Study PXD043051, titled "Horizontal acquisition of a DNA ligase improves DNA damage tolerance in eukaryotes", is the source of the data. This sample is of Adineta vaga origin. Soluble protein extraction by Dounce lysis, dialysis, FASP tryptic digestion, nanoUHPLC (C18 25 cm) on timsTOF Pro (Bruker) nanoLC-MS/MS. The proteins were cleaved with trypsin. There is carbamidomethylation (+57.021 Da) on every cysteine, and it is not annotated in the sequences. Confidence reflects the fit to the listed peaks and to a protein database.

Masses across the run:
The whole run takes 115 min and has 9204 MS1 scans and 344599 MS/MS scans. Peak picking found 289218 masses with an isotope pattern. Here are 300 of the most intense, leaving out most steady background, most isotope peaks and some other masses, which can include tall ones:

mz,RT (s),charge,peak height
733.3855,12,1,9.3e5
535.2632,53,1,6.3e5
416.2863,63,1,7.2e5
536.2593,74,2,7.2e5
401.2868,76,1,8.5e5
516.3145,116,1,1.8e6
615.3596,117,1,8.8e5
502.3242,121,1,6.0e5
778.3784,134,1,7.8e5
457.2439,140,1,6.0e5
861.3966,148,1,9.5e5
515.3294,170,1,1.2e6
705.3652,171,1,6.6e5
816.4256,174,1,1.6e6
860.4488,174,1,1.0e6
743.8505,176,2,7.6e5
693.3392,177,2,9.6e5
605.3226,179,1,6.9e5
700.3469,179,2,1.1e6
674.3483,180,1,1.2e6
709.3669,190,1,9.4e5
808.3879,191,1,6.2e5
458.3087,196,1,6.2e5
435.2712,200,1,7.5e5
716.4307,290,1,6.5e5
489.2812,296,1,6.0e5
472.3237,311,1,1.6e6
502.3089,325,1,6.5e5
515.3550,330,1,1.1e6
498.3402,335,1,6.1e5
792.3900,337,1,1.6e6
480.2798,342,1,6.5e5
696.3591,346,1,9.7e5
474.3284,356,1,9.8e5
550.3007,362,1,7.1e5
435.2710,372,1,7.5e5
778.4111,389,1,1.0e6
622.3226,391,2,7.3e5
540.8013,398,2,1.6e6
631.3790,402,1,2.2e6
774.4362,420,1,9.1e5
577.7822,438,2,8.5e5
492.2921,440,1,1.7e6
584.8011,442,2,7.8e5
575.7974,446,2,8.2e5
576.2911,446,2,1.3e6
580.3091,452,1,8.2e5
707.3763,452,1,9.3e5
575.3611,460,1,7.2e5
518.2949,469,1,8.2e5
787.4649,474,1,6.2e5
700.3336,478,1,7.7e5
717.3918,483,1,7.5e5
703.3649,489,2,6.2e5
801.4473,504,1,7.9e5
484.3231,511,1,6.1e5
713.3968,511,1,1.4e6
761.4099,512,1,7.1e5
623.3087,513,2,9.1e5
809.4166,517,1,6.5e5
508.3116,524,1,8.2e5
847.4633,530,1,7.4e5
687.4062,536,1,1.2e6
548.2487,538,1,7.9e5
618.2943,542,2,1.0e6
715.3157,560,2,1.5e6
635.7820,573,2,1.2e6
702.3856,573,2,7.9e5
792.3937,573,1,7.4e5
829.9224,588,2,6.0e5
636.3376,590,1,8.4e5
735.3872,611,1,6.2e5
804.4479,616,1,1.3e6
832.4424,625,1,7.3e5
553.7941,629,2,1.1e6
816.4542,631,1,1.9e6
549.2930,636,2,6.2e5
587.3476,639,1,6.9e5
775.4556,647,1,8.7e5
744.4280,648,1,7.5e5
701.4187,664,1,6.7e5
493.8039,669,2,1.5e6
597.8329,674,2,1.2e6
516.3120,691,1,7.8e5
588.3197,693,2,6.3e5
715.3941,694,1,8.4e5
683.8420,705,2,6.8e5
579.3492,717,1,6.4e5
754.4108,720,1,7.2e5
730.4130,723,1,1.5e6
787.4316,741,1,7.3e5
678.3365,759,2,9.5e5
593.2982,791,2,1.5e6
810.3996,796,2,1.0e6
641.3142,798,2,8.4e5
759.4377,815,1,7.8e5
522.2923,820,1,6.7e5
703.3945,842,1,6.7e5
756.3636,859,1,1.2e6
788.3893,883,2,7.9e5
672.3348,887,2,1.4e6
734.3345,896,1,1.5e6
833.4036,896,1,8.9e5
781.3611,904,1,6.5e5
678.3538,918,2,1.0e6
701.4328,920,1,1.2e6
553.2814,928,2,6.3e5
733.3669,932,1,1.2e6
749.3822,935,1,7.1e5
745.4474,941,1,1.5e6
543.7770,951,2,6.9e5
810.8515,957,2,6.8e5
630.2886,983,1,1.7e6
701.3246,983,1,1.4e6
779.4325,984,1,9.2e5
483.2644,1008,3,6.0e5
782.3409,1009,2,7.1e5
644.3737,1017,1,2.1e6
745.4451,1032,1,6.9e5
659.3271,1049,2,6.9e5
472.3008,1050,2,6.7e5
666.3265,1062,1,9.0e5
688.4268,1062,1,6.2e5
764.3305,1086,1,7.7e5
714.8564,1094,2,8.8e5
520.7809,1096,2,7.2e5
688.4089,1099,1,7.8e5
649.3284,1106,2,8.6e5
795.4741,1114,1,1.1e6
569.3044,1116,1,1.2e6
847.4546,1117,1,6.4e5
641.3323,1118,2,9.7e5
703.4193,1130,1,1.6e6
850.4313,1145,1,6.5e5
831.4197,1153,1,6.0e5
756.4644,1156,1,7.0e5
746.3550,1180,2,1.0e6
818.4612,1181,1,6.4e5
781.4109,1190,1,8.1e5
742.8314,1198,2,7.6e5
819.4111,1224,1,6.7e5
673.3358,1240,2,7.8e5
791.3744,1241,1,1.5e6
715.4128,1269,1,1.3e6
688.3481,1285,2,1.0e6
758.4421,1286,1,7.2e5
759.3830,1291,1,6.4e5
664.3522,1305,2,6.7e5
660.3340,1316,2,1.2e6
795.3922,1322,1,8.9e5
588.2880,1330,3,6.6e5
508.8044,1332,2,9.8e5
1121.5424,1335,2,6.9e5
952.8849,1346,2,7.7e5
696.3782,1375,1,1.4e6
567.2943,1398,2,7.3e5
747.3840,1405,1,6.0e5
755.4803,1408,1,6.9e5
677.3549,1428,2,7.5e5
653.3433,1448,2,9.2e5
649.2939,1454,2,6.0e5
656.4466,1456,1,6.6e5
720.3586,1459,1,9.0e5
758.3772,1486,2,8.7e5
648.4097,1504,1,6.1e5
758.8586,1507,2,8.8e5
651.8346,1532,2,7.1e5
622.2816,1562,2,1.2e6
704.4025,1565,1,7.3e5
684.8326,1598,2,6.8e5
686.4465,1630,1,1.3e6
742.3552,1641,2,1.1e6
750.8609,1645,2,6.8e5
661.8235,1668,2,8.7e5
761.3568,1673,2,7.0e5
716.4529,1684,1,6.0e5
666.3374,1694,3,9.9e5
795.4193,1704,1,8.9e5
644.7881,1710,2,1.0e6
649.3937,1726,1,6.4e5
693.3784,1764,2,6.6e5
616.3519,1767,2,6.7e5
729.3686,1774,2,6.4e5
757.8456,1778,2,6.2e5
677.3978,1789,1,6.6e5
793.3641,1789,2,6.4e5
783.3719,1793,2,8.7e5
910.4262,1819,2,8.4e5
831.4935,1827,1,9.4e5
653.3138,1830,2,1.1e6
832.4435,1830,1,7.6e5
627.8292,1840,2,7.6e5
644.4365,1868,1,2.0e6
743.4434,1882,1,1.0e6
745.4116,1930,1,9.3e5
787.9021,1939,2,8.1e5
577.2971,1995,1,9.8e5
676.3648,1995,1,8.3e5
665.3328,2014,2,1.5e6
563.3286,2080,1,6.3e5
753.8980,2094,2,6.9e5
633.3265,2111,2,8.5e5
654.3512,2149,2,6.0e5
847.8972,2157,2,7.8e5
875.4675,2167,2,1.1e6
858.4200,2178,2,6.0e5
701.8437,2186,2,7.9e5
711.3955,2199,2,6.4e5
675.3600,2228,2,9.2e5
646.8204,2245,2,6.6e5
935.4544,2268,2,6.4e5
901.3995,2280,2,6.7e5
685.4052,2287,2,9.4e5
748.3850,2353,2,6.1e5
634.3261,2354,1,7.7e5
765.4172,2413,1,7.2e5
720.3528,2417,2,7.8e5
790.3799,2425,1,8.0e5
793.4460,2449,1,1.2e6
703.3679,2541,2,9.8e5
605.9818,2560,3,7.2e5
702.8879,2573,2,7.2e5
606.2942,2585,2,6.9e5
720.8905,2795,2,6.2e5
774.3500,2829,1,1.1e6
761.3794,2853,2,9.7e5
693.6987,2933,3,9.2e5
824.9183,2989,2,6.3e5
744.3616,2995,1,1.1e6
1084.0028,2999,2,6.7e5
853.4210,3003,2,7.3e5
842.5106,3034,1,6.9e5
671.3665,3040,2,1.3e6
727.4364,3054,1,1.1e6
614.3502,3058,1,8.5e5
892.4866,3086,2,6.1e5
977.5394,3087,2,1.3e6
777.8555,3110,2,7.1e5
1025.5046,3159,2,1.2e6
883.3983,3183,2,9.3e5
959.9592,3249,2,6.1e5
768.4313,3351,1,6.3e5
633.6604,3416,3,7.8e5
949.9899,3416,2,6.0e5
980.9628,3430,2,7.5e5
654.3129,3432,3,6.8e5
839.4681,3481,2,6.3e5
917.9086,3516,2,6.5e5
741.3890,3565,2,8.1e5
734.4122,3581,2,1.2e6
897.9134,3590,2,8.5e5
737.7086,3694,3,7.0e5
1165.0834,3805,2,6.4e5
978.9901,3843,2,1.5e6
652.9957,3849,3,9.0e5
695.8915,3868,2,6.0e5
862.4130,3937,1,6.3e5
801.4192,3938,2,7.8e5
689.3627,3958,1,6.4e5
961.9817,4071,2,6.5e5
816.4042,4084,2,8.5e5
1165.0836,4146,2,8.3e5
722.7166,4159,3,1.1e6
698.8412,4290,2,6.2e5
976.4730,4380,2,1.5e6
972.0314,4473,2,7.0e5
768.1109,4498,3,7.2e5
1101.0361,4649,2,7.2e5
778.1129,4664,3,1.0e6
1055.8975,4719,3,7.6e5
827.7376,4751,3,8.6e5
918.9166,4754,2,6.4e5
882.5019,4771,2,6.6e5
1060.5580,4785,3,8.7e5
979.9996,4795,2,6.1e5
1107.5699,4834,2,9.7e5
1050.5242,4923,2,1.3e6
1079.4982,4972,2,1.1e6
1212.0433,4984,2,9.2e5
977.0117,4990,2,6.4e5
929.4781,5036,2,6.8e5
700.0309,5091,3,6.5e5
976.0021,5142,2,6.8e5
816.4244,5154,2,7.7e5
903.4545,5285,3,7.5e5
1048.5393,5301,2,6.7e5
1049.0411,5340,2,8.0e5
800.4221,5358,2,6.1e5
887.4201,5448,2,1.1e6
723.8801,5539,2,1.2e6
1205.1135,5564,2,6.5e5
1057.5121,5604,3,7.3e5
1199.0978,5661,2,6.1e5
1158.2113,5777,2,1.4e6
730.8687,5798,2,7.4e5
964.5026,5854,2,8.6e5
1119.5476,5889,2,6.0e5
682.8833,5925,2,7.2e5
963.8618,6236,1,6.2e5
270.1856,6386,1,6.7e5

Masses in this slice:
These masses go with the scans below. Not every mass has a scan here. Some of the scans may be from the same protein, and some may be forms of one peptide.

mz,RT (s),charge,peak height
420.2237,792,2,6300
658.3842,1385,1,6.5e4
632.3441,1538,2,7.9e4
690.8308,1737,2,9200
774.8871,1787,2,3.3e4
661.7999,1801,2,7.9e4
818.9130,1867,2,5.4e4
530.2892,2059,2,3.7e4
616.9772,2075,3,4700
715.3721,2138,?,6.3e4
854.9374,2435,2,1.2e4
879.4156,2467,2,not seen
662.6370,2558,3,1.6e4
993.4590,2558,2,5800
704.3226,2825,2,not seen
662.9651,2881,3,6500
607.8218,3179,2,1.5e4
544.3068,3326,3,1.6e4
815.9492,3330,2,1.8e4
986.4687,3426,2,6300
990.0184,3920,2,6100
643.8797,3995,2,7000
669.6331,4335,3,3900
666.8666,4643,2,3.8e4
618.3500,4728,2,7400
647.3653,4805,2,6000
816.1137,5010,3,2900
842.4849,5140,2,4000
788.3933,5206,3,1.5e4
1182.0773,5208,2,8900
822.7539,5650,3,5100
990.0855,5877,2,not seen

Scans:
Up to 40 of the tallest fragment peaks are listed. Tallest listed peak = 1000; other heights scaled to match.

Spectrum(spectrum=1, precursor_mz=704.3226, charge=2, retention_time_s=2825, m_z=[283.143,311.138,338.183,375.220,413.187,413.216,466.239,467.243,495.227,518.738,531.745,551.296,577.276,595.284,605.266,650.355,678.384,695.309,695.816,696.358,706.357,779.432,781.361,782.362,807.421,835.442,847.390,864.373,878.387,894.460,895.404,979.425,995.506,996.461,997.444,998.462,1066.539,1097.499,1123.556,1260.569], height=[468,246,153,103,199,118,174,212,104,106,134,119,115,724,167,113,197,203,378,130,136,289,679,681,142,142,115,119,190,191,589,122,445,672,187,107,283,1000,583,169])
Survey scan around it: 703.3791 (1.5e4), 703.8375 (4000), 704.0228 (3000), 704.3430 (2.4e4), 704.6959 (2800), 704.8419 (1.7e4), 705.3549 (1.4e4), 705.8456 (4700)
Annotated peaks:
  283.143 a2
  311.138 b2
  338.183 y2
  466.239 y3
  495.227 b4-H2O
  577.276 y4-H2O
  595.284 y4
  695.309 precursor-H2O++
  695.816 precursor-NH3++
  781.361 y5
  782.362 y5 isotope
  878.387 y6-NH3
  895.404 y6
  979.425 y7-NH3
  996.461 y7
  1097.499 y8
  1260.569 y9
Peptide: FYTTNWEQYR
Match confidence: confident, 99%

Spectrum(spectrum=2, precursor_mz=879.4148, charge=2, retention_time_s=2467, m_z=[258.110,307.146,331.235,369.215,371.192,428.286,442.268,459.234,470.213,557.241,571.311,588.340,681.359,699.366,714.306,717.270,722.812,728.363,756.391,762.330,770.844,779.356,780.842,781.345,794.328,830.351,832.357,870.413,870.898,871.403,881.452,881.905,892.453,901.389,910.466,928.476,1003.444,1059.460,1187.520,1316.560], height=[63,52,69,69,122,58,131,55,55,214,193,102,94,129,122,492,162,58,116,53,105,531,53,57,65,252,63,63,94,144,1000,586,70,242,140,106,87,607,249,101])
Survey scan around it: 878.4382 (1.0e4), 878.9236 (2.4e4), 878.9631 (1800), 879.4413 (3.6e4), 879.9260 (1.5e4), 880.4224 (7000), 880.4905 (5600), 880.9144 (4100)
Annotated peaks:
  258.110 int. QE
  307.146 y2
  371.192 int. LQE
  442.268 b4
  470.213 y3
  557.241 y4
  571.311 b5
  681.359 b6-H2O
  699.366 b6
  714.306 y12-NH3++
  717.270 y5
  722.812 y12++
  756.391 b7
  770.844 y13-NH3++
  779.356 y13++
  830.351 y6
  870.413 precursor-H2O++
  870.898 precursor-NH3++
  871.403 precursor-NH3++ isotope
  901.389 y7
  910.466 b9-H2O
  928.476 b9
  1059.460 y9
  1187.520 y10
  1316.560 y11
Peptide: TVLQEQGTALCSYCK
Match confidence: confident, 99%

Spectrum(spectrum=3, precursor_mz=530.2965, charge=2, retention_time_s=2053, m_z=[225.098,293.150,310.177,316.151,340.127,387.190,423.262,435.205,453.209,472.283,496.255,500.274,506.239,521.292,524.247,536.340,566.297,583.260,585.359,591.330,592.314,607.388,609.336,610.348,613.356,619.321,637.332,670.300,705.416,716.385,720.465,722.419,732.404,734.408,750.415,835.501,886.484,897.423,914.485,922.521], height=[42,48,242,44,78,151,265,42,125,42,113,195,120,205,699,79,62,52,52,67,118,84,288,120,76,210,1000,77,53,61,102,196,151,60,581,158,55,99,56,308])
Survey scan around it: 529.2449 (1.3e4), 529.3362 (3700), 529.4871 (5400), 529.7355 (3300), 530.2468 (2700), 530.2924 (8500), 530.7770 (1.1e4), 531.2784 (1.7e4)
Annotated peaks:
  225.098 b2
  293.150 y2-NH3
  310.177 y2
  316.151 int. SDL
  340.127 b3
  387.190 int. SDLA
  423.262 y3
  435.205 b4-H2O
  453.209 b4
  496.255 a5
  506.239 b5-H2O
  521.292 precursor-H2O++
  524.247 b5
  536.340 y4
  607.388 y5
  609.336 a6
  619.321 b6-H2O
  637.332 b6
  720.465 y6
  722.419 a7
  732.404 b7-H2O
  750.415 b7
  835.501 y7
  922.521 y8
Peptide: HSDLALLYK
Match confidence: confident, 99%

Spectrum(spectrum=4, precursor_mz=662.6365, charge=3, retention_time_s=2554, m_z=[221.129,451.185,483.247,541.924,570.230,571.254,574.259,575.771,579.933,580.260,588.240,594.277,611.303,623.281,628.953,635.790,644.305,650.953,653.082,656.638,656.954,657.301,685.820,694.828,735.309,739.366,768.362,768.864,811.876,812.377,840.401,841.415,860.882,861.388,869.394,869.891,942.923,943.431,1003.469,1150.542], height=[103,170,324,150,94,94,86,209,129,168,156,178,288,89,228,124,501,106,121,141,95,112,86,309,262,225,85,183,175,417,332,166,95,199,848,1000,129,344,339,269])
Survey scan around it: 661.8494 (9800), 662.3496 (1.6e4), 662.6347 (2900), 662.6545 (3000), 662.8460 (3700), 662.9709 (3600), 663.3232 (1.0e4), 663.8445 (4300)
Annotated peaks:
  221.129 a2
  451.185 b4
  483.247 y4
  575.771 y9++
  579.933 y14+++
  594.277 y5-NH3
  611.303 y5
  628.953 y15+++
  635.790 y10-NH3++
  644.305 y10++
  656.638 precursor-H2O+++
  656.954 precursor-NH3+++
  685.820 y11-H2O++
  694.828 y11++
  739.366 y6
  768.362 y12++
  811.876 y13++
  840.401 y7
  860.882 y14-NH3++
  869.394 y14++
  869.891 y14++ isotope
  942.923 y15++
  1003.469 y8
  1150.542 y9
Peptide: TFDSFTHFYTQQHNGR
Match confidence: confident, 99%

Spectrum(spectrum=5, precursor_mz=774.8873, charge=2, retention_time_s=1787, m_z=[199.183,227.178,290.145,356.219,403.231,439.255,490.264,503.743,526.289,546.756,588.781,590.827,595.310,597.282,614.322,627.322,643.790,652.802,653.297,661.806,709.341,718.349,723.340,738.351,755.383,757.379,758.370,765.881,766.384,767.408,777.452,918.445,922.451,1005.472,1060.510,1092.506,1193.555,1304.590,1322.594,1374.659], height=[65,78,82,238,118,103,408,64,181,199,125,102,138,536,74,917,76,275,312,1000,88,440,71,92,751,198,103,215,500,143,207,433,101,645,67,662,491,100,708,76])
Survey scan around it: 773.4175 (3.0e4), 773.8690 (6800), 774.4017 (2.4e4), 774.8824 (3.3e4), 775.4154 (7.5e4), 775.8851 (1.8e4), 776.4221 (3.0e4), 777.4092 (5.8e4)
Annotated peaks:
  199.183 a2
  227.178 b2
  290.145 y2
  356.219 b3
  403.231 y3
  439.255 b4-H2O
  490.264 y4
  526.289 b5-H2O
  546.756 y9++
  597.282 y10++
  627.322 y5
  652.802 y11-H2O++
  653.297 y11-NH3++
  661.806 y11++
  709.341 y12-H2O++
  718.349 y12++
  738.351 y6-NH3
  755.383 y6
  765.881 precursor-H2O++
  766.384 precursor-NH3++
  918.445 y7
  922.451 b8
  1005.472 y8
  1092.506 y9
  1193.555 y10
  1304.590 y11-H2O
  1322.594 y11
  1374.659 b12
Peptide: LIETSSYQHSLDR
Match confidence: confident, 99%

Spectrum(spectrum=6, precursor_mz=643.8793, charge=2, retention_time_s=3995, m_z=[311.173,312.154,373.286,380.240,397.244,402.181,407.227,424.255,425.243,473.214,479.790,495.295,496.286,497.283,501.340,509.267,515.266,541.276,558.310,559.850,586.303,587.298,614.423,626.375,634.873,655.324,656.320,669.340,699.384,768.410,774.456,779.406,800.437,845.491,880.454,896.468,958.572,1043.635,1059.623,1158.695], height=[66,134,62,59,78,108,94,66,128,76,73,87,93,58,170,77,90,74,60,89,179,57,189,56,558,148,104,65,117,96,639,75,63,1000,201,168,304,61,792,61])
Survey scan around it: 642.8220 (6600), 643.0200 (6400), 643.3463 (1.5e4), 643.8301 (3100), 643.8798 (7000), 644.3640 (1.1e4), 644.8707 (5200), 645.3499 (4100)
Annotated peaks:
  311.173 b3-H2O
  312.154 b3-NH3
  373.286 y3
  402.181 int. CLQ
  424.255 b4-H2O
  425.243 b4-NH3
  473.214 int. ACLQ
  479.790 y8++
  495.295 b5-H2O
  501.340 y4
  515.266 int. CLQL
  614.423 y5
  634.873 precursor-H2O++
  655.324 b6-H2O
  768.410 b7-H2O
  774.456 y6
  845.491 y7
  896.468 b8-H2O
  958.572 y8
  1059.623 y9
  1158.695 y10
Peptide: QVTLACLQLIK
Match confidence: confident, 99%

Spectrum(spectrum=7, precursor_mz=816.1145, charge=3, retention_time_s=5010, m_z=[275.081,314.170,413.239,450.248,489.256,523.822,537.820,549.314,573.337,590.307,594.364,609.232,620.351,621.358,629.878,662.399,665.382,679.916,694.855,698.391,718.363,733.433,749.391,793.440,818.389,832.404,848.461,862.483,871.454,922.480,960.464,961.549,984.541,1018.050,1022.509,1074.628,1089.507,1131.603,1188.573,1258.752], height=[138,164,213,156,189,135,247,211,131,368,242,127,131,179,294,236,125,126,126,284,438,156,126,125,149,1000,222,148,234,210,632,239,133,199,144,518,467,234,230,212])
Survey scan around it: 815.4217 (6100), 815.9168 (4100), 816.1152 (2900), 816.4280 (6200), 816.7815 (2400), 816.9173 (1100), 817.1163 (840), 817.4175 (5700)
Annotated peaks:
  314.170 b3
  413.239 b4
  489.256 y3
  537.820 b10++
  590.307 y4
  594.364 b11++
  629.878 b12++
  718.363 y5
  832.404 y6
  848.461 b8
  960.464 y7
  961.549 b9
  1074.628 b10
  1089.507 y8
  1131.603 y19++
  1188.573 y9
  1258.752 b12
Peptide: AIEVLANHLLLAVEQNQTWQR
Match confidence: confident, 99%

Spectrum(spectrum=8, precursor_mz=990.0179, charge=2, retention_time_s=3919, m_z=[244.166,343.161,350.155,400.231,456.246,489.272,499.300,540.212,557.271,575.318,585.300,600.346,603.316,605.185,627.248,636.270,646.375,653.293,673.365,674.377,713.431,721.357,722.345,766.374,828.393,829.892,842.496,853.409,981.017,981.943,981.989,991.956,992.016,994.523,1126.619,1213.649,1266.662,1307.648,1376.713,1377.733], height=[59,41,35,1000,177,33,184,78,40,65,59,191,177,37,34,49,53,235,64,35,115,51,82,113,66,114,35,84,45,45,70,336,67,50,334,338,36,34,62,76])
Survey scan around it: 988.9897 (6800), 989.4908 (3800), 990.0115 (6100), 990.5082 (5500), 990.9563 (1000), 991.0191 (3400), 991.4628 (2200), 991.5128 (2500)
Annotated peaks:
  343.161 int. IND
  400.231 y3
  456.246 b4
  499.300 y4
  540.212 int. NDFY
  575.318 a5
  585.300 b5-H2O
  600.346 y5
  603.316 b5
  713.431 y6
  766.374 b6
  853.409 b7
  981.017 precursor-H2O++
  1126.619 y10
  1213.649 y11
  1376.713 y12
Peptide: IINDFYSPTSQLTVPQR
Match confidence: confident, 99%

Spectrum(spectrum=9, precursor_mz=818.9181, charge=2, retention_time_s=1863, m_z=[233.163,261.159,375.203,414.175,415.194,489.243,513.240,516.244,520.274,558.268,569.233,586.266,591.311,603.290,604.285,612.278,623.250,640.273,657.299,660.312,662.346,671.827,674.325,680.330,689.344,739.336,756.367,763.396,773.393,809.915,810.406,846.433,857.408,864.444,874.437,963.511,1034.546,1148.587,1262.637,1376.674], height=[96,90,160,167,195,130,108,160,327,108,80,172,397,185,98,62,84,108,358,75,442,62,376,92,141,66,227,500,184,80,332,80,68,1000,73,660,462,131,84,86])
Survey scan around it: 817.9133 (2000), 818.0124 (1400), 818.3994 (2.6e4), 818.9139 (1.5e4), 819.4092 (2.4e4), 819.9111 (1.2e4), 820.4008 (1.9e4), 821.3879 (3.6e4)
Annotated peaks:
  233.163 a2
  261.159 b2
  375.203 b3
  414.175 int. NNNA
  489.243 b4
  520.274 y5
  586.266 b5-NH3
  591.311 y6
  603.290 b5
  657.299 b6-NH3
  662.346 y7
  674.325 b6
  680.330 y14-NH3++
  756.367 b7-NH3
  763.396 y8
  773.393 b7
  809.915 precursor-H2O++
  810.406 precursor-NH3++
  846.433 y9-H2O
  857.408 b8-NH3
  864.444 y9
  874.437 b8
  963.511 y10
  1034.546 y11
  1148.587 y12
  1262.637 y13
  1376.674 y14
Peptide: FINNNAVTTAAGNTTK
Match confidence: confident, 99%

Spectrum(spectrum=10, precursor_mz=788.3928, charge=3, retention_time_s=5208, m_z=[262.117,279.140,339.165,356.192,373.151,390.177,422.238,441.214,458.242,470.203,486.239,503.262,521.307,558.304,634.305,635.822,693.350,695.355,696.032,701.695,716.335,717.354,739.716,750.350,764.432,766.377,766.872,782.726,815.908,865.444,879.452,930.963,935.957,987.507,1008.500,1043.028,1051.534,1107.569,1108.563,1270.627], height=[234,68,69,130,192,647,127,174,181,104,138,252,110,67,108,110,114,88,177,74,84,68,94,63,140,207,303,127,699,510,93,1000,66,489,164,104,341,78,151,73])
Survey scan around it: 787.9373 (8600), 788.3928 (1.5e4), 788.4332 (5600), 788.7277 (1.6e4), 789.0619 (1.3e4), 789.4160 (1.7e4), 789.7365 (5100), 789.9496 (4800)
Annotated peaks:
  262.117 b2
  356.192 int. NQI
  373.151 b3-NH3
  390.177 b3
  422.238 y3
  486.239 b4-NH3
  503.262 b4
  521.307 y4
  634.305 b5
  635.822 y10++
  716.335 b6-NH3
  764.432 y6
  766.377 y12++
  766.872 y12++ isotope
  782.726 precursor-NH3+++
  815.908 y13++
  865.444 y14++
  879.452 y7
  930.963 y15++
  987.507 y16++
  1008.500 y8
  1043.028 y17-NH3++
  1051.534 y17++
  1107.569 y9
  1108.563 y18++
  1270.627 y10
Peptide: FNQIMVVFNYVEDKDVFQK
Match confidence: confident, 99%

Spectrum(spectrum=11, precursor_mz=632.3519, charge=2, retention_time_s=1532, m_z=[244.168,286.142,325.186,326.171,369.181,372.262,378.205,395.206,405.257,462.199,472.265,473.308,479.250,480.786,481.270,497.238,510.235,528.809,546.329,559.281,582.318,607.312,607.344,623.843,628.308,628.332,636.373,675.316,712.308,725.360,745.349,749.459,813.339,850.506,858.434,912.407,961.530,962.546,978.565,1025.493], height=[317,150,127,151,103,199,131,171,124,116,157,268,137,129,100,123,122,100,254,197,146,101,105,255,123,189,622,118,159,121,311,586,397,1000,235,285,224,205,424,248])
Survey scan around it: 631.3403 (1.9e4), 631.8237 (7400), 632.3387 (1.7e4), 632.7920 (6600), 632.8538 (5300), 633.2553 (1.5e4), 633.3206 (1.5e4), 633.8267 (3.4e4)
Annotated peaks:
  244.168 y2
  286.142 b3
  372.262 y3
  378.205 int. TLY
  473.308 y4
  479.250 int. TLYT
  480.786 y8-H2O++
  481.270 y8-NH3++
  497.238 b5-H2O
  546.329 y9++
  623.843 precursor-NH3++
  628.332 b6
  636.373 y5
  749.459 y6
  850.506 y7
  961.530 y8-NH3
  978.565 y8
Peptide: GDLQTLYTKPK
Match confidence: confident, 99%

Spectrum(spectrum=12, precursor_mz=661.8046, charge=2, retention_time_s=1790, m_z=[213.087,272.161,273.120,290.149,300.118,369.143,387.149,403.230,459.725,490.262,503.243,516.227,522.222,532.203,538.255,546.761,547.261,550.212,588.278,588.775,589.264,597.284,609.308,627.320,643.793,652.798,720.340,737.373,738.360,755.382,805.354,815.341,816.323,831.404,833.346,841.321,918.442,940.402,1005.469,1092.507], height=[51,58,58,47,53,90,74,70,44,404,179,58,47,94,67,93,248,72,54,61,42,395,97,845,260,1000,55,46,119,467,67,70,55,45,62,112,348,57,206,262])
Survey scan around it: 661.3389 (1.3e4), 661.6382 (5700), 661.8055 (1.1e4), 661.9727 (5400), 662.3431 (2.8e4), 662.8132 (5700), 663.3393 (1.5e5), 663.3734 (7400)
Relative to scan 5, the neutral mass is about 226.17 Da lighter. The peaks in common include that scan's y4, y5, y6, y7, y8, y9, y9++ and y10++.
Annotated peaks:
  213.087 b2-H2O
  273.120 y2-NH3
  290.149 y2
  300.118 b3-H2O
  387.149 b4-H2O
  403.230 y3
  459.725 y7++
  490.262 y4
  503.243 y8++
  546.761 y9++
  550.212 b5-H2O
  588.278 y10-H2O++
  588.775 y10-NH3++
  597.284 y10++
  609.308 y5-H2O
  627.320 y5
  652.798 precursor-H2O++
  737.373 y6-H2O
  738.360 y6-NH3
  755.382 y6
  815.341 b7-H2O
  816.323 b7-NH3
  833.346 b7
  918.442 y7
  1005.469 y8
  1092.507 y9
Peptide: ETSSYQHSLDR
Match confidence: confident, 99%

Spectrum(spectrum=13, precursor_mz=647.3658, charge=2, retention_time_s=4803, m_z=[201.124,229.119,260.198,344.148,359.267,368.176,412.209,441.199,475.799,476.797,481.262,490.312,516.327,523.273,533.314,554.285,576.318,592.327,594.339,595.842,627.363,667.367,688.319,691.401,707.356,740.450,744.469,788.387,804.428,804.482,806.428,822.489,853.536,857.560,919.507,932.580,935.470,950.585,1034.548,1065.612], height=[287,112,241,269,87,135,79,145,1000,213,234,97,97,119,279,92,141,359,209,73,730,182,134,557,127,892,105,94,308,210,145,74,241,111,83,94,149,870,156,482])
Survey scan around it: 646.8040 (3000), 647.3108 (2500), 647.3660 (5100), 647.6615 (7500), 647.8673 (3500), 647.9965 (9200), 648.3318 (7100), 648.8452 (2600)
Annotated peaks:
  201.124 a2
  229.119 b2
  260.198 y2
  344.148 b3
  359.267 y3
  368.176 int. HMV
  441.199 b4
  475.799 y8++
  481.262 int. LHMV
  490.312 y4
  533.314 y9++
  554.285 b5
  592.327 int. PILHM
  627.363 y5
  667.367 b6
  691.401 int. PILHMV
  740.450 y6
  804.428 b7
  853.536 y7
  935.470 b8
  950.585 y8
  1034.548 b9
  1065.612 y9
Peptide: DLDPILHMVLK
Match confidence: confident, 99%

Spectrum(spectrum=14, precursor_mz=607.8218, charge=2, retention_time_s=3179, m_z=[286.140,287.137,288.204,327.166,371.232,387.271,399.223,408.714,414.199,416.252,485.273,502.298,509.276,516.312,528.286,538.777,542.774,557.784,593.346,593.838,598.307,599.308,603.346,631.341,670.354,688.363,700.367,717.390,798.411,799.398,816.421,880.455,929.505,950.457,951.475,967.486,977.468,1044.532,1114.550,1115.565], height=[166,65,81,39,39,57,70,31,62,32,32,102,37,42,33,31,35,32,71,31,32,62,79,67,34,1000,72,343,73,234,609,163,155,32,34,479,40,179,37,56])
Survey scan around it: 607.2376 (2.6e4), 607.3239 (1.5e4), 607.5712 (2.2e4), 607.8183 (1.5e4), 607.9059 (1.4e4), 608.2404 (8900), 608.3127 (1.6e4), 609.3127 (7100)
Annotated peaks:
  286.140 b3
  288.204 y2
  387.271 y3
  399.223 b4
  408.714 y7++
  414.199 int. DLQG
  485.273 y4-NH3
  502.298 y4
  509.276 b5-H2O
  599.308 precursor-NH3++
  631.341 y5
  670.354 y6-H2O
  688.363 y6
  798.411 y7-H2O
  799.398 y7-NH3
  816.421 y7
  929.505 y8
  1044.532 y9
Peptide: GLDLQGEDVLR
Match confidence: confident, 99%

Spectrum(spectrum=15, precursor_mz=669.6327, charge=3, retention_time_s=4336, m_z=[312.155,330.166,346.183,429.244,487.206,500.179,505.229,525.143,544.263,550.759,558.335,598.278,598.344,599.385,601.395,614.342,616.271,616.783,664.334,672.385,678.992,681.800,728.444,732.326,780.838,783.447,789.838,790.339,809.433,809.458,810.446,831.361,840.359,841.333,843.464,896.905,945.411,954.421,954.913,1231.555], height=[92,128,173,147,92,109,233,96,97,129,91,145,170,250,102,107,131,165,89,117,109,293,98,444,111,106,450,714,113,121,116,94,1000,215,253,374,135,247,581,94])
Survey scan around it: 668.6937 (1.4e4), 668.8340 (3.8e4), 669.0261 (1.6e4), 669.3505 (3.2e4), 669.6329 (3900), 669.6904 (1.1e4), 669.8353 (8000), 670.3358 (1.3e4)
Annotated peaks:
  312.155 int. DIT-H2O
  330.166 int. DIT
  346.183 y3
  544.263 b5
  550.759 y9++
  558.335 y5
  616.271 y10++
  672.385 y6
  681.800 y11++
  732.326 y12++
  780.838 y13-H2O++
  789.838 y13++
  790.339 y13++ isotope
  809.433 y7
  831.361 b14++
  840.359 y14++
  896.905 y15++
  945.411 y16-H2O++
  954.421 y16++
  1231.555 y10
Peptide: VDITDTMMCMHNVLGNR
Match confidence: confident, 99%

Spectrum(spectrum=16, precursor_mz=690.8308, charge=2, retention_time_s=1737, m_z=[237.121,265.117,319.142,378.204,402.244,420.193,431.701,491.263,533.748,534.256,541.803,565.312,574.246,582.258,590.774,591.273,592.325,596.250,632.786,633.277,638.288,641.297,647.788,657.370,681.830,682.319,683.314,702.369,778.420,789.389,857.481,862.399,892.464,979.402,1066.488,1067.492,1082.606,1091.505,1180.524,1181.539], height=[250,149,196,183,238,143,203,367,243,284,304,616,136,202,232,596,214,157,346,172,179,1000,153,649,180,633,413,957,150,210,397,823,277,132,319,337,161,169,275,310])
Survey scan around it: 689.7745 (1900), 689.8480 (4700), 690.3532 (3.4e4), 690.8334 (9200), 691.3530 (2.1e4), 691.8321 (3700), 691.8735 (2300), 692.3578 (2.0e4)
Annotated peaks:
  319.142 int. NGF
  402.244 y3
  431.701 y6++
  533.748 y8++
  565.312 y4
  574.246 int. CHYL
  582.258 y9-NH3++
  590.774 y9++
  632.786 y10-NH3++
  641.297 y10++
  681.830 precursor-H2O++
  682.319 precursor-NH3++
  702.369 y5
  862.399 y6
  979.402 b8
  1066.488 y8
  1067.492 y8 isotope
  1180.524 y9
Peptide: VTNGFCHYLNR
Match confidence: confident, 99%

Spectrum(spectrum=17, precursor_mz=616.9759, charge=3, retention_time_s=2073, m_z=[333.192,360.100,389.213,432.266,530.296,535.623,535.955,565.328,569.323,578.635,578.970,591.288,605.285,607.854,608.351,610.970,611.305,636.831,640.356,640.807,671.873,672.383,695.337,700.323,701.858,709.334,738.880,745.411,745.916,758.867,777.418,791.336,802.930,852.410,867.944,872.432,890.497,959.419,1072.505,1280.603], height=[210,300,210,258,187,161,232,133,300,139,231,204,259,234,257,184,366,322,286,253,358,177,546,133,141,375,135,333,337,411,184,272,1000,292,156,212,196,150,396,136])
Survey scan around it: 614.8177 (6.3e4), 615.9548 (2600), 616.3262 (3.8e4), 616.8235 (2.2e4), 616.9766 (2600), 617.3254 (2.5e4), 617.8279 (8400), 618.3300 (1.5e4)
Annotated peaks:
  333.192 y2
  360.100 b3
  389.213 y6++
  432.266 y3
  535.623 y13+++
  535.955 y13+++ isotope
  569.323 y4
  578.635 y14+++
  578.970 y14+++ isotope
  605.285 b10++
  607.854 y10++
  608.351 y10++ isotope
  610.970 precursor-H2O+++
  611.305 precursor-NH3+++
  640.356 y5
  640.807 b11++
  671.873 y11++
  700.323 b12-H2O++
  709.334 b12++
  745.411 y12++
  745.916 y12++ isotope
  758.867 b13++
  777.418 y6
  791.336 b6
  802.930 y13++
  890.497 y7
  959.419 b8
  1072.505 b9
  1280.603 b11
Peptide: DEDFQRPAIHAHVWK
Match confidence: fairly confident, 95%

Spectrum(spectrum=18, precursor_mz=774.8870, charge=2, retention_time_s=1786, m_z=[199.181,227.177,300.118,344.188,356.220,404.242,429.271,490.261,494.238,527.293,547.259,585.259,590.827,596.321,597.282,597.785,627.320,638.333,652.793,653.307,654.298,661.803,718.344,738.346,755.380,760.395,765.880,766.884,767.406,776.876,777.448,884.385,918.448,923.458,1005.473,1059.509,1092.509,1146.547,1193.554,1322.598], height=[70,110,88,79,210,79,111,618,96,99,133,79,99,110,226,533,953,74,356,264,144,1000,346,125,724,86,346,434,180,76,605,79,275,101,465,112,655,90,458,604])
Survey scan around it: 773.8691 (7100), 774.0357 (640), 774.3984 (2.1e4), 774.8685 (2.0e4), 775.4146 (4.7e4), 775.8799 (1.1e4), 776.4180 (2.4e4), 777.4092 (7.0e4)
The same precursor as scan 5 and at about the same time. Recurring here: scan 5's y7, y8, y9, y10, y10++, y11, y11++ and y12++.
Annotated peaks:
  199.181 a2
  227.177 b2
  356.220 b3
  490.261 y4
  494.238 y8-H2O++
  597.282 y10++
  627.320 y5
  652.793 y11-H2O++
  661.803 y11++
  718.344 y12++
  738.346 y6-NH3
  755.380 y6
  765.880 precursor-H2O++
  918.448 y7
  1005.473 y8
  1059.509 b9
  1092.509 y9
  1146.547 b10
  1193.554 y10
  1322.598 y11
Peptide: LIETSSYQHSLDR
Match confidence: confident, 99%

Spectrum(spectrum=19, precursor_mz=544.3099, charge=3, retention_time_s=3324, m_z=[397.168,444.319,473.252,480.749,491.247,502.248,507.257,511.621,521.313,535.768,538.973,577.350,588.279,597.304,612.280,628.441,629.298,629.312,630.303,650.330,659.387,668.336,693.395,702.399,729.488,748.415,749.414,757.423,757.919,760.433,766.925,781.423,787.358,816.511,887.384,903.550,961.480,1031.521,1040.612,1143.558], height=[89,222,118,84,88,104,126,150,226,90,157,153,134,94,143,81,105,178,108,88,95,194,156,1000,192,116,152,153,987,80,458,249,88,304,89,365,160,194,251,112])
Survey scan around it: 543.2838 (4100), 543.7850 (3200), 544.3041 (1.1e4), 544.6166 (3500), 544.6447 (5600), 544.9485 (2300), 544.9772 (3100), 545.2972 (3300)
Annotated peaks:
  444.319 y4
  502.248 b9++
  577.350 y11++
  628.441 y6
  693.395 y13-H2O++
  702.399 y13++
  729.488 y7
  757.423 y14-H2O++
  757.919 y14-NH3++
  903.550 y9
  1040.612 y10
Peptide: VQSYLHSSTLAALIK
Match confidence: confident, 99%

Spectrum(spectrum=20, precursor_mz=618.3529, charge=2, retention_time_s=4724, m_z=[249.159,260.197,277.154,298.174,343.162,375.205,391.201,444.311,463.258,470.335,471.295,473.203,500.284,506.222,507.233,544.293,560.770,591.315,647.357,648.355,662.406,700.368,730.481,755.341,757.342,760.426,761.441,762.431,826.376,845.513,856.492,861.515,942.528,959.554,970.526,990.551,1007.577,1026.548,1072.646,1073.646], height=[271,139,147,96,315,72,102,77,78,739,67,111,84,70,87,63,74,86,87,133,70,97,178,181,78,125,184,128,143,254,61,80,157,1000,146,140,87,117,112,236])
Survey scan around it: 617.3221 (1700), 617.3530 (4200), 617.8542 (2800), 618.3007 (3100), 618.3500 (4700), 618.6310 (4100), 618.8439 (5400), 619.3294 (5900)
Annotated peaks:
  249.159 a2
  260.197 y2
  277.154 b2
  343.162 int. LND
  391.201 b3
  470.335 y4
  471.295 int. IFPI
  506.222 b4
  730.481 y6
  845.513 y7
  942.528 y8-NH3
  959.554 y8
  1072.646 y9
Peptide: YLNDIFPIIK
Match confidence: fairly confident, 90%

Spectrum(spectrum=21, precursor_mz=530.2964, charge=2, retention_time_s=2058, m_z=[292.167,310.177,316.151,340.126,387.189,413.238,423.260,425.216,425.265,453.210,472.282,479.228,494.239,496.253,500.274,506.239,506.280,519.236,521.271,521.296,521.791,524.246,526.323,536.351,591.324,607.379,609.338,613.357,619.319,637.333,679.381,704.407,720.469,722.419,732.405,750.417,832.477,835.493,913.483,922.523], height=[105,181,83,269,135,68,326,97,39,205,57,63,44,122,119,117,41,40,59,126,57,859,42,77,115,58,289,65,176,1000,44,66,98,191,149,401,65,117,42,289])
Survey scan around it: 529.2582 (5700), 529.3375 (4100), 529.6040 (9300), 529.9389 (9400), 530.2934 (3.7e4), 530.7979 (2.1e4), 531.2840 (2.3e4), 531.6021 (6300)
The same precursor as scan 3 and at about the same time. Shared peaks include scan 3's b7, y2, y3, y4, y5, y6, y7 and y8.
Annotated peaks:
  292.167 y2-H2O
  310.177 y2
  316.151 int. SDL
  340.126 b3
  387.189 int. SDLA
  413.238 int. DLAL
  423.260 y3
  425.216 a4
  453.210 b4
  496.253 a5
  506.239 b5-H2O
  521.296 precursor-H2O++
  524.246 b5
  536.351 y4
  607.379 y5
  609.338 a6
  619.319 b6-H2O
  637.333 b6
  720.469 y6
  722.419 a7
  732.405 b7-H2O
  750.417 b7
  835.493 y7
  913.483 b8
  922.523 y8
Peptide: HSDLALLYK
Match confidence: confident, 99%

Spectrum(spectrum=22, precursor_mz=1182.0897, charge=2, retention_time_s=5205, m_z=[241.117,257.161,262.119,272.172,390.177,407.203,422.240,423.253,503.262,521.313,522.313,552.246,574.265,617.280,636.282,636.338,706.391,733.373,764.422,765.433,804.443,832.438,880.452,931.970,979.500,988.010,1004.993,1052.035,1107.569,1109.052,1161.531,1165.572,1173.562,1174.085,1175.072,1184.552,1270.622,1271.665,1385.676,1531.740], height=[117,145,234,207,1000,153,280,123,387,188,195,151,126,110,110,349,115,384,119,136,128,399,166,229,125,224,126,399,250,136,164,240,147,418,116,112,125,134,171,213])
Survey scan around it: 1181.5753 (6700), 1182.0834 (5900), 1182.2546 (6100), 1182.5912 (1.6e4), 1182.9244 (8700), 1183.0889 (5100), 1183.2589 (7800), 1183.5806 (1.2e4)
Same neutral mass as scan 10, at another charge and at about the same time. Recurring here: scan 10's b2, b3, b4, y3, y4, y6, y9 and y10.
Annotated peaks:
  257.161 y2-H2O
  262.119 b2
  390.177 b3
  422.240 y3
  503.262 b4
  521.313 y4
  617.280 b5-NH3
  636.338 y5
  733.373 b6
  764.422 y6
  804.443 a7
  832.438 b7
  979.500 b8
  1107.569 y9
  1109.052 b18++
  1173.562 precursor-NH3++
  1270.622 y10
  1531.740 y12
Peptide: FNQIMVVFNYVEDKDVFQK
Match confidence: confident, 99%

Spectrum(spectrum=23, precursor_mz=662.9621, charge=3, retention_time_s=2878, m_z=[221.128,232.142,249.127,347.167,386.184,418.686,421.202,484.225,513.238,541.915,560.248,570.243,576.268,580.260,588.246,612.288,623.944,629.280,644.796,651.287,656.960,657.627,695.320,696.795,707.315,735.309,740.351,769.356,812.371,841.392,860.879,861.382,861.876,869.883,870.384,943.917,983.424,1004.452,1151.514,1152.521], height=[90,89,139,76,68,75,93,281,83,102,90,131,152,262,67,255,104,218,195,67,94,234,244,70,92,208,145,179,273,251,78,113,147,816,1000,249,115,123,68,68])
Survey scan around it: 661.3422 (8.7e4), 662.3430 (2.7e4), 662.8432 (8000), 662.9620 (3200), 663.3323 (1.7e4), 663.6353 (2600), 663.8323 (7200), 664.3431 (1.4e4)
Relative to scan 4, the neutral mass is about 0.98 Da heavier. Shifted by that mass: that scan's y4 to 484.225, y5 to 612.288, y6 to 740.351, y7 to 841.392, y8 to 1004.452.
Annotated peaks:
  221.128 a2
  232.142 y2
  249.127 b2
  347.167 y3
  386.184 int. FTH
  418.686 b7++
  421.202 y7++
  484.225 y4
  541.915 y13+++
  576.268 y9++
  580.260 y14+++
  612.288 y5
  629.280 y15+++
  644.796 y10++
  656.960 precursor-H2O+++
  695.320 y11++
  740.351 y6
  812.371 y13++
  841.392 y7
  860.879 y14-H2O++
  861.382 y14-NH3++
  861.876 y14-NH3++ isotope
  869.883 y14++
  870.384 y14++ isotope
  983.424 b8
  1004.452 y8
  1151.514 y9
  1152.521 y9 isotope
Peptide: TFDSFTHFYTQQHN[+0.9840]GR
Match confidence: confident, 98%

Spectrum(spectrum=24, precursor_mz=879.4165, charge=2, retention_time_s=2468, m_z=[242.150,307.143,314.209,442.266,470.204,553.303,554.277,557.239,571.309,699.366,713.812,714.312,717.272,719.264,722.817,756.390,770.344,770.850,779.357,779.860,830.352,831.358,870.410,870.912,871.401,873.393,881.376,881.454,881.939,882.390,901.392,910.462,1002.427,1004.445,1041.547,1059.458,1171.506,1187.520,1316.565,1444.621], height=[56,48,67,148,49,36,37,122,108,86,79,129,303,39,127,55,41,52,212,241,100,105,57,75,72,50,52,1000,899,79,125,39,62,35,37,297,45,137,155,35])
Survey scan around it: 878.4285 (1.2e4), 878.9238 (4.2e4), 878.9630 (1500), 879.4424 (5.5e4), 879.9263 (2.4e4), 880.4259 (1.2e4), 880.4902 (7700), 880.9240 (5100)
Same precursor as scan 2 and at about the same time. Shared peaks include that scan's y5, y6, y7, y9, y10, y11, y12++ and y13++.
Annotated peaks:
  242.150 int. LQ
  307.143 y2
  314.209 b3
  442.266 b4
  470.204 y3
  553.303 b5-H2O
  554.277 b5-NH3
  557.239 y4
  571.309 b5
  699.366 b6
  713.812 y12-H2O++
  714.312 y12-NH3++
  717.272 y5
  722.817 y12++
  756.390 b7
  770.344 y13-H2O++
  770.850 y13-NH3++
  779.357 y13++
  779.860 y13++ isotope
  830.352 y6
  831.358 y6 isotope
  870.410 precursor-H2O++
  870.912 precursor-NH3++
  901.392 y7
  910.462 b9-H2O
  1002.427 y8
  1041.547 b10
  1059.458 y9
  1187.520 y10
  1316.565 y11
  1444.621 y12
Peptide: TVLQEQGTALCSYCK
Match confidence: confident, 99%

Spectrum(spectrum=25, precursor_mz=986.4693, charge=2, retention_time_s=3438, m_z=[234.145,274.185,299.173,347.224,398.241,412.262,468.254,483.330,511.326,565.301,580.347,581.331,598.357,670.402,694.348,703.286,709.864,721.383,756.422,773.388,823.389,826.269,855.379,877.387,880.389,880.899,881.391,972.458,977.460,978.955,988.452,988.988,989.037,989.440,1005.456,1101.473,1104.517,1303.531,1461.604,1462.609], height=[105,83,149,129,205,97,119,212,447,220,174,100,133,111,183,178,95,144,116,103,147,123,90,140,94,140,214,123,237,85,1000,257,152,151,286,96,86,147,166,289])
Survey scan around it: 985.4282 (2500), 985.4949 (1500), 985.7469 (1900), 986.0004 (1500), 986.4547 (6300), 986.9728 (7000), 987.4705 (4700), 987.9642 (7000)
Annotated peaks:
  234.145 y2
  299.173 int. GQL
  347.224 y3
  398.241 b4
  483.330 a5
  511.326 b5
  565.301 y5
  580.347 b6-H2O
  581.331 b6-NH3
  598.357 b6
  694.348 y6
  756.422 b8
  823.389 y7
  880.389 y16++
  977.460 precursor-H2O++
  1101.473 y9
  1303.531 y11
  1461.604 y13
  1462.609 y13 isotope
Peptide: LVGQLSASDDYEESMISK
Match confidence: confident, 99%

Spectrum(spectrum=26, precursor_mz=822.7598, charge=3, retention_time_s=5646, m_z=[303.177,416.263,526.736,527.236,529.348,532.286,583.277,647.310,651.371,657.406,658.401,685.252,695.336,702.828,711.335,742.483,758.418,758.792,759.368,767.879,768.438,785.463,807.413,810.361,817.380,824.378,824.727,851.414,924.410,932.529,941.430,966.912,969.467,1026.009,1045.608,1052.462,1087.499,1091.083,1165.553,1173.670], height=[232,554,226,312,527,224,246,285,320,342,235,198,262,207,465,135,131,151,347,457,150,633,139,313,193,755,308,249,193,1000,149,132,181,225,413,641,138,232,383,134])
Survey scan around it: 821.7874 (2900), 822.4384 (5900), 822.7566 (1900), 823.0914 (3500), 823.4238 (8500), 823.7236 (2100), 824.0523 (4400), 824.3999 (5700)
Annotated peaks:
  303.177 y2
  416.263 y3
  526.736 b9++
  529.348 y4
  583.277 b10++
  647.310 b11++
  651.371 y10++
  657.406 y5
  695.336 b6
  702.828 b12-NH3++
  711.335 b12++
  759.368 b13-NH3++
  767.879 b13++
  768.438 y6-NH3
  785.463 y6
  810.361 b7
  924.410 b8
  932.529 y7
  969.467 b16++
  1026.009 b17++
  1045.608 y8
  1052.462 b9
  1165.553 b10
  1173.670 y9
Peptide: HLSELDDNQIQQLFQQLIQR
Match confidence: confident, 99%

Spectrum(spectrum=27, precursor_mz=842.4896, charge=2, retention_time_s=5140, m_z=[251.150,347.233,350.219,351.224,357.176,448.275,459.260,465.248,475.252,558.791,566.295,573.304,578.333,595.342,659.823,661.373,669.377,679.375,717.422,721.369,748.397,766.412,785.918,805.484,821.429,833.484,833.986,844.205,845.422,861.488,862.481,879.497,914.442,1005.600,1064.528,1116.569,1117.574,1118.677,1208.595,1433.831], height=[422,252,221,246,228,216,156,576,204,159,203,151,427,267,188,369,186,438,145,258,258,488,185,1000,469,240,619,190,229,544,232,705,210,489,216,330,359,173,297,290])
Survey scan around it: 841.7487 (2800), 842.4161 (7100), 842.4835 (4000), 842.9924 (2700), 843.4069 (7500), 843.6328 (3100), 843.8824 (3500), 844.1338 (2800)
Annotated peaks:
  251.150 b2
  347.233 y3
  350.219 b3
  448.275 y4
  459.260 int. PLFT
  465.248 b4
  566.295 b5
  595.342 y5
  661.373 b6-H2O
  669.377 b12++
  679.375 b6
  717.422 y13++
  748.397 b7-H2O
  766.412 b7
  805.484 y7
  833.484 precursor-H2O++
  833.986 precursor-NH3++
  861.488 b8-H2O
  879.497 b8
  1005.600 y9
  1118.677 y10
  1433.831 y13
Peptide: HLVDTLSLPLFTLSK
Match confidence: confident, 99%

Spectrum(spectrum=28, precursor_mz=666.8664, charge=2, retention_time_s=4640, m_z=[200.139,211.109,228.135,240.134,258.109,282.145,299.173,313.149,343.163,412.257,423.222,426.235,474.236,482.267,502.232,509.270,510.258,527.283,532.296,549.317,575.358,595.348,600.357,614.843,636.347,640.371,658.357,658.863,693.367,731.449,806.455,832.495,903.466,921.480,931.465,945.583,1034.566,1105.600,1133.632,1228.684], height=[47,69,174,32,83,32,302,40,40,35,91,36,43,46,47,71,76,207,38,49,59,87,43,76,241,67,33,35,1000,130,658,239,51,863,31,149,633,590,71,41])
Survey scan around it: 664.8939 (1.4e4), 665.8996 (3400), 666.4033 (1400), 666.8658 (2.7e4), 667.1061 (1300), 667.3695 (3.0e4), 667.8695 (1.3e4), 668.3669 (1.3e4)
Annotated peaks:
  200.139 a2
  211.109 b2-NH3
  228.135 b2
  282.145 b3-NH3
  299.173 b3
  412.257 b4
  509.270 b5-H2O
  510.258 b5-NH3
  527.283 b5
  532.296 y4-NH3
  549.317 y4
  636.347 y5
  640.371 b6
  658.357 precursor-NH3++
  658.863 precursor-NH3++ isotope
  693.367 y6
  806.455 y7
  903.466 y8-H2O
  921.480 y8
  1034.566 y9
  1105.600 y10
Peptide: NLALDLGSFNIR
Match confidence: confident, 99%

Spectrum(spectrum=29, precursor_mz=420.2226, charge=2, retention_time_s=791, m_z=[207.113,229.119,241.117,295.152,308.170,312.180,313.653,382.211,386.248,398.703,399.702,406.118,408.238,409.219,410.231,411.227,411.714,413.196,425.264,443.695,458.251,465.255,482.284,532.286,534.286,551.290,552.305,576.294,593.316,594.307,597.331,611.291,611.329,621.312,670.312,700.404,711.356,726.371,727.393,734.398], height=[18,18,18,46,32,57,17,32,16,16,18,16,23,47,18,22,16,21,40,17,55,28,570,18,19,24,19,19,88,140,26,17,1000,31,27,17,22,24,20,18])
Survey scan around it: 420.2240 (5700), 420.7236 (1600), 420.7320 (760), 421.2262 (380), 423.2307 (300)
Annotated peaks:
  229.119 b2
  295.152 y2-NH3
  308.170 int. GLH
  312.180 y2
  408.238 y3-NH3
  411.714 precursor-NH3++
  425.264 y3
  465.255 y4-NH3
  482.284 y4
  593.316 y5-H2O
  594.307 y5-NH3
  611.329 y5
Peptide: DIEGLHR
Match confidence: fairly confident, 95%

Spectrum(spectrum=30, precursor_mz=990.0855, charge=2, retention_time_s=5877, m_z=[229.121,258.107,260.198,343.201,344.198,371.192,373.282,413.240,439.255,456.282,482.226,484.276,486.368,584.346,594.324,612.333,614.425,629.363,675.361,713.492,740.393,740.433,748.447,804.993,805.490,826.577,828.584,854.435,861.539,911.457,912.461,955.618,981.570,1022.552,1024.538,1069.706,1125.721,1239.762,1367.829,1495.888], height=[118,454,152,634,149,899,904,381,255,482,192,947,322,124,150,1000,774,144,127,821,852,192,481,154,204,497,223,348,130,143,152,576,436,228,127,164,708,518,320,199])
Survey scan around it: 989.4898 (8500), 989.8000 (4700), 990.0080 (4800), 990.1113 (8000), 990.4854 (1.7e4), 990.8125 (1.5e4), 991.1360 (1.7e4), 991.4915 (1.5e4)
Annotated peaks:
  258.107 b3
  260.198 y2
  371.192 b4
  373.282 y3
  413.240 int. ADLL
  456.282 a5
  484.276 b5
  486.368 y4
  594.324 b6-H2O
  612.333 b6
  614.425 y5
  713.492 y6
  740.393 b7
  748.447 y13++
  804.993 y14++
  805.490 y14++ isotope
  826.577 y7
  854.435 b8
  861.539 y15++
  911.457 b9
  912.461 b9 isotope
  955.618 y8
  981.570 precursor-NH3++
  1024.538 b10
  1125.721 y10
  1239.762 y11
  1367.829 y12
  1495.888 y13
Peptide: AADLLQQNGLEIVQILLK
Match confidence: confident, 99%

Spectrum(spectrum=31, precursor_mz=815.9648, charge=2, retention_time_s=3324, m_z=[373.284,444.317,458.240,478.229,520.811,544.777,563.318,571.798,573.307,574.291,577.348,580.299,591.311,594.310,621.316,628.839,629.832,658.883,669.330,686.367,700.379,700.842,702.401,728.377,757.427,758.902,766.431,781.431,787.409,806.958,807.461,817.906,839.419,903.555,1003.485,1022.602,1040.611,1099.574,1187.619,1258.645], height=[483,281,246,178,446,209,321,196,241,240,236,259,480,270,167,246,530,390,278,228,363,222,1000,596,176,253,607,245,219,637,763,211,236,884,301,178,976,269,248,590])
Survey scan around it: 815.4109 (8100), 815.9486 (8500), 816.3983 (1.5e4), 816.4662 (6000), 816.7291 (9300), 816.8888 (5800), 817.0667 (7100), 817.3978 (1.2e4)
Same neutral mass as scan 19, in a different charge state and at about the same time. Shared peaks include that scan's y4, y9, y10, y11++ and y13++.
Annotated peaks:
  373.284 y3
  444.317 y4
  478.229 b4
  520.811 y10++
  563.318 a5
  573.307 b5-H2O
  574.291 b5-NH3
  577.348 y11++
  591.311 b5
  594.310 b11++
  621.316 b12-NH3++
  629.832 b12++
  658.883 y12++
  686.367 b13++
  700.379 a6
  702.401 y13++
  728.377 b6
  757.427 y14-H2O++
  766.431 y14++
  806.958 precursor-H2O++
  807.461 precursor-NH3++
  903.555 y9
  1003.485 b9
  1022.602 y10-H2O
  1040.611 y10
  1187.619 b11
  1258.645 b12
Peptide: VQSYLHSSTLAALIK
Match confidence: confident, 99%

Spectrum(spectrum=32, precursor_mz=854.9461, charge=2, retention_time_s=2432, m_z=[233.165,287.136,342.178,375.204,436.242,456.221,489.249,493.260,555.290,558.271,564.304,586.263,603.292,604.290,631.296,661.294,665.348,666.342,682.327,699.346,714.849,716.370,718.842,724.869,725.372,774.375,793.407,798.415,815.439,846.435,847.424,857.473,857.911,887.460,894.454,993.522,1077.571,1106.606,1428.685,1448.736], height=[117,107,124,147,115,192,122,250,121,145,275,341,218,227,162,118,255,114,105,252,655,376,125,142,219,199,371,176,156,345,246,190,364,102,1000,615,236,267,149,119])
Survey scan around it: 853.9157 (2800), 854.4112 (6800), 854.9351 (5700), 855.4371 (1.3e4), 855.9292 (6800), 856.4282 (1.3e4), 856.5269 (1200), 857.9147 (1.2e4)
Annotated peaks:
  233.165 a2
  342.178 int. INN
  375.204 b3
  436.242 y4
  456.221 int. INNN
  489.249 b4
  493.260 y5
  564.304 y6
  586.263 b5-NH3
  603.292 b5
  665.348 y7
  699.346 b6-NH3
  716.370 b6
  724.869 y14++
  725.372 y14++ isotope
  793.407 y8
  798.415 b7-NH3
  815.439 b7
  846.435 precursor-NH3++
  894.454 y9
  993.522 y10
  1106.606 y11
  1448.736 y14
Peptide: FINNNLVTQTAGSTTK
Match confidence: confident, 99%

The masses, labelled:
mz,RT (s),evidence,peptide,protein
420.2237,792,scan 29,DIEGLHR,Cullin family profile domain-containing protein (A0A814QGW9)
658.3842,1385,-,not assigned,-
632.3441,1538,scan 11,GDLQTLYTKPK,Cullin family profile domain-containing protein (A0A814QGW9)
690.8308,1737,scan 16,VTNGFCHYLNR,a variant or close relative of Cullin family profile domain-containing protein (A0A814QGW9)
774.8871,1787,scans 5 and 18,LIETSSYQHSLDR,SnoaL-like domain-containing protein (A0A814AVH7)
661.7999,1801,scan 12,ETSSYQHSLDR,SnoaL-like domain-containing protein (A0A814AVH7)
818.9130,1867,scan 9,FINNNAVTTAAGNTTK,Cullin family profile domain-containing protein (A0A814QGW9)
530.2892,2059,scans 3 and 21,HSDLALLYK,Cullin family profile domain-containing protein (A0A814QGW9)
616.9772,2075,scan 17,DEDFQRPAIHAHVWK,Importin-13 (A0A818MHY2)
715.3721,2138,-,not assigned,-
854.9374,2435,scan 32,FINNNLVTQTAGSTTK,a variant or close relative of Cullin family profile domain-containing protein (A0A814QGW9)
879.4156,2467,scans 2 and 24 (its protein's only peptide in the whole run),TVLQEQGTALCSYCK,DNA polymerase (A0A818U120) (rests on one peptide)
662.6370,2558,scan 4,TFDSFTHFYTQQHNGR,Cullin family profile domain-containing protein (A0A814QGW9)
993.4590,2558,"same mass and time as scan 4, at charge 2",TFDSFTHFYTQQHNGR,Cullin family profile domain-containing protein (A0A814QGW9)
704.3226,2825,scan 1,FYTTNWEQYR,Cullin family profile domain-containing protein (A0A814QGW9)
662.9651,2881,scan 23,TFDSFTHFYTQQHN[+0.9840]GR,Cullin family profile domain-containing protein (A0A814QGW9)
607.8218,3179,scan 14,GLDLQGEDVLR,Cullin family profile domain-containing protein (A0A814QGW9)
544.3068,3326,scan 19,VQSYLHSSTLAALIK,Cullin family profile domain-containing protein (A0A814QGW9)
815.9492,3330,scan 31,VQSYLHSSTLAALIK,Cullin family profile domain-containing protein (A0A814QGW9)
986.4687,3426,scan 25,LVGQLSASDDYEESMISK,Cullin family profile domain-containing protein (A0A814QGW9)
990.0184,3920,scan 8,IINDFYSPTSQLTVPQR,a variant or close relative of Importin-13 (A0A818MHY2)
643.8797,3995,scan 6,QVTLACLQLIK,a variant or close relative of Cullin family profile domain-containing protein (A0A814QGW9)
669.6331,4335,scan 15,VDITDTMMCMHNVLGNR,Importin-13 (A0A818MHY2)
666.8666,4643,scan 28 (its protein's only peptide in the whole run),NLALDLGSFNIR,F-box domain-containing protein (A0A815AB73) (rests on one peptide)
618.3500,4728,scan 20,YLNDIFPIIK,Importin-13 (A0A818MHY2)
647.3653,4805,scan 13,DLDPILHMVLK,a variant or close relative of Importin-13 (A0A818MHY2)
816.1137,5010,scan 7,AIEVLANHLLLAVEQNQTWQR,Importin-13 (A0A818MHY2)
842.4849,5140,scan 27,HLVDTLSLPLFTLSK,Importin-13 (A0A818MHY2)
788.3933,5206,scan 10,FNQIMVVFNYVEDKDVFQK,Cullin family profile domain-containing protein (A0A814QGW9)
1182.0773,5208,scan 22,FNQIMVVFNYVEDKDVFQK,Cullin family profile domain-containing protein (A0A814QGW9)
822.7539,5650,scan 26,HLSELDDNQIQQLFQQLIQR,Importin-13 (A0A818MHY2)
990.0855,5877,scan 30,AADLLQQNGLEIVQILLK,Importin-13 (A0A818MHY2)

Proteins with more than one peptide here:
- Scans 1, 3, 4, 6, 9, 10, 11, 14, 16, 19, 21, 22, 23, 25, 29, 31 and 32: 13 peptides of Cullin family profile domain-containing protein (EDS130_LOCUS20964, A0A814QGW9, Adineta ricciae) or of its close relatives.
- Scans 5, 12 and 18: 2 peptides of SnoaL-like domain-containing protein (XAT740_LOCUS8928, A0A814AVH7, Adineta ricciae). These scans cover residues 81-93 of its 118 residues.
- Scans 7, 8, 13, 15, 17, 20, 26, 27 and 30: 9 peptides of Importin-13 (OXD698_LOCUS5750, A0A818MHY2, Adineta steineri) or of its close relatives.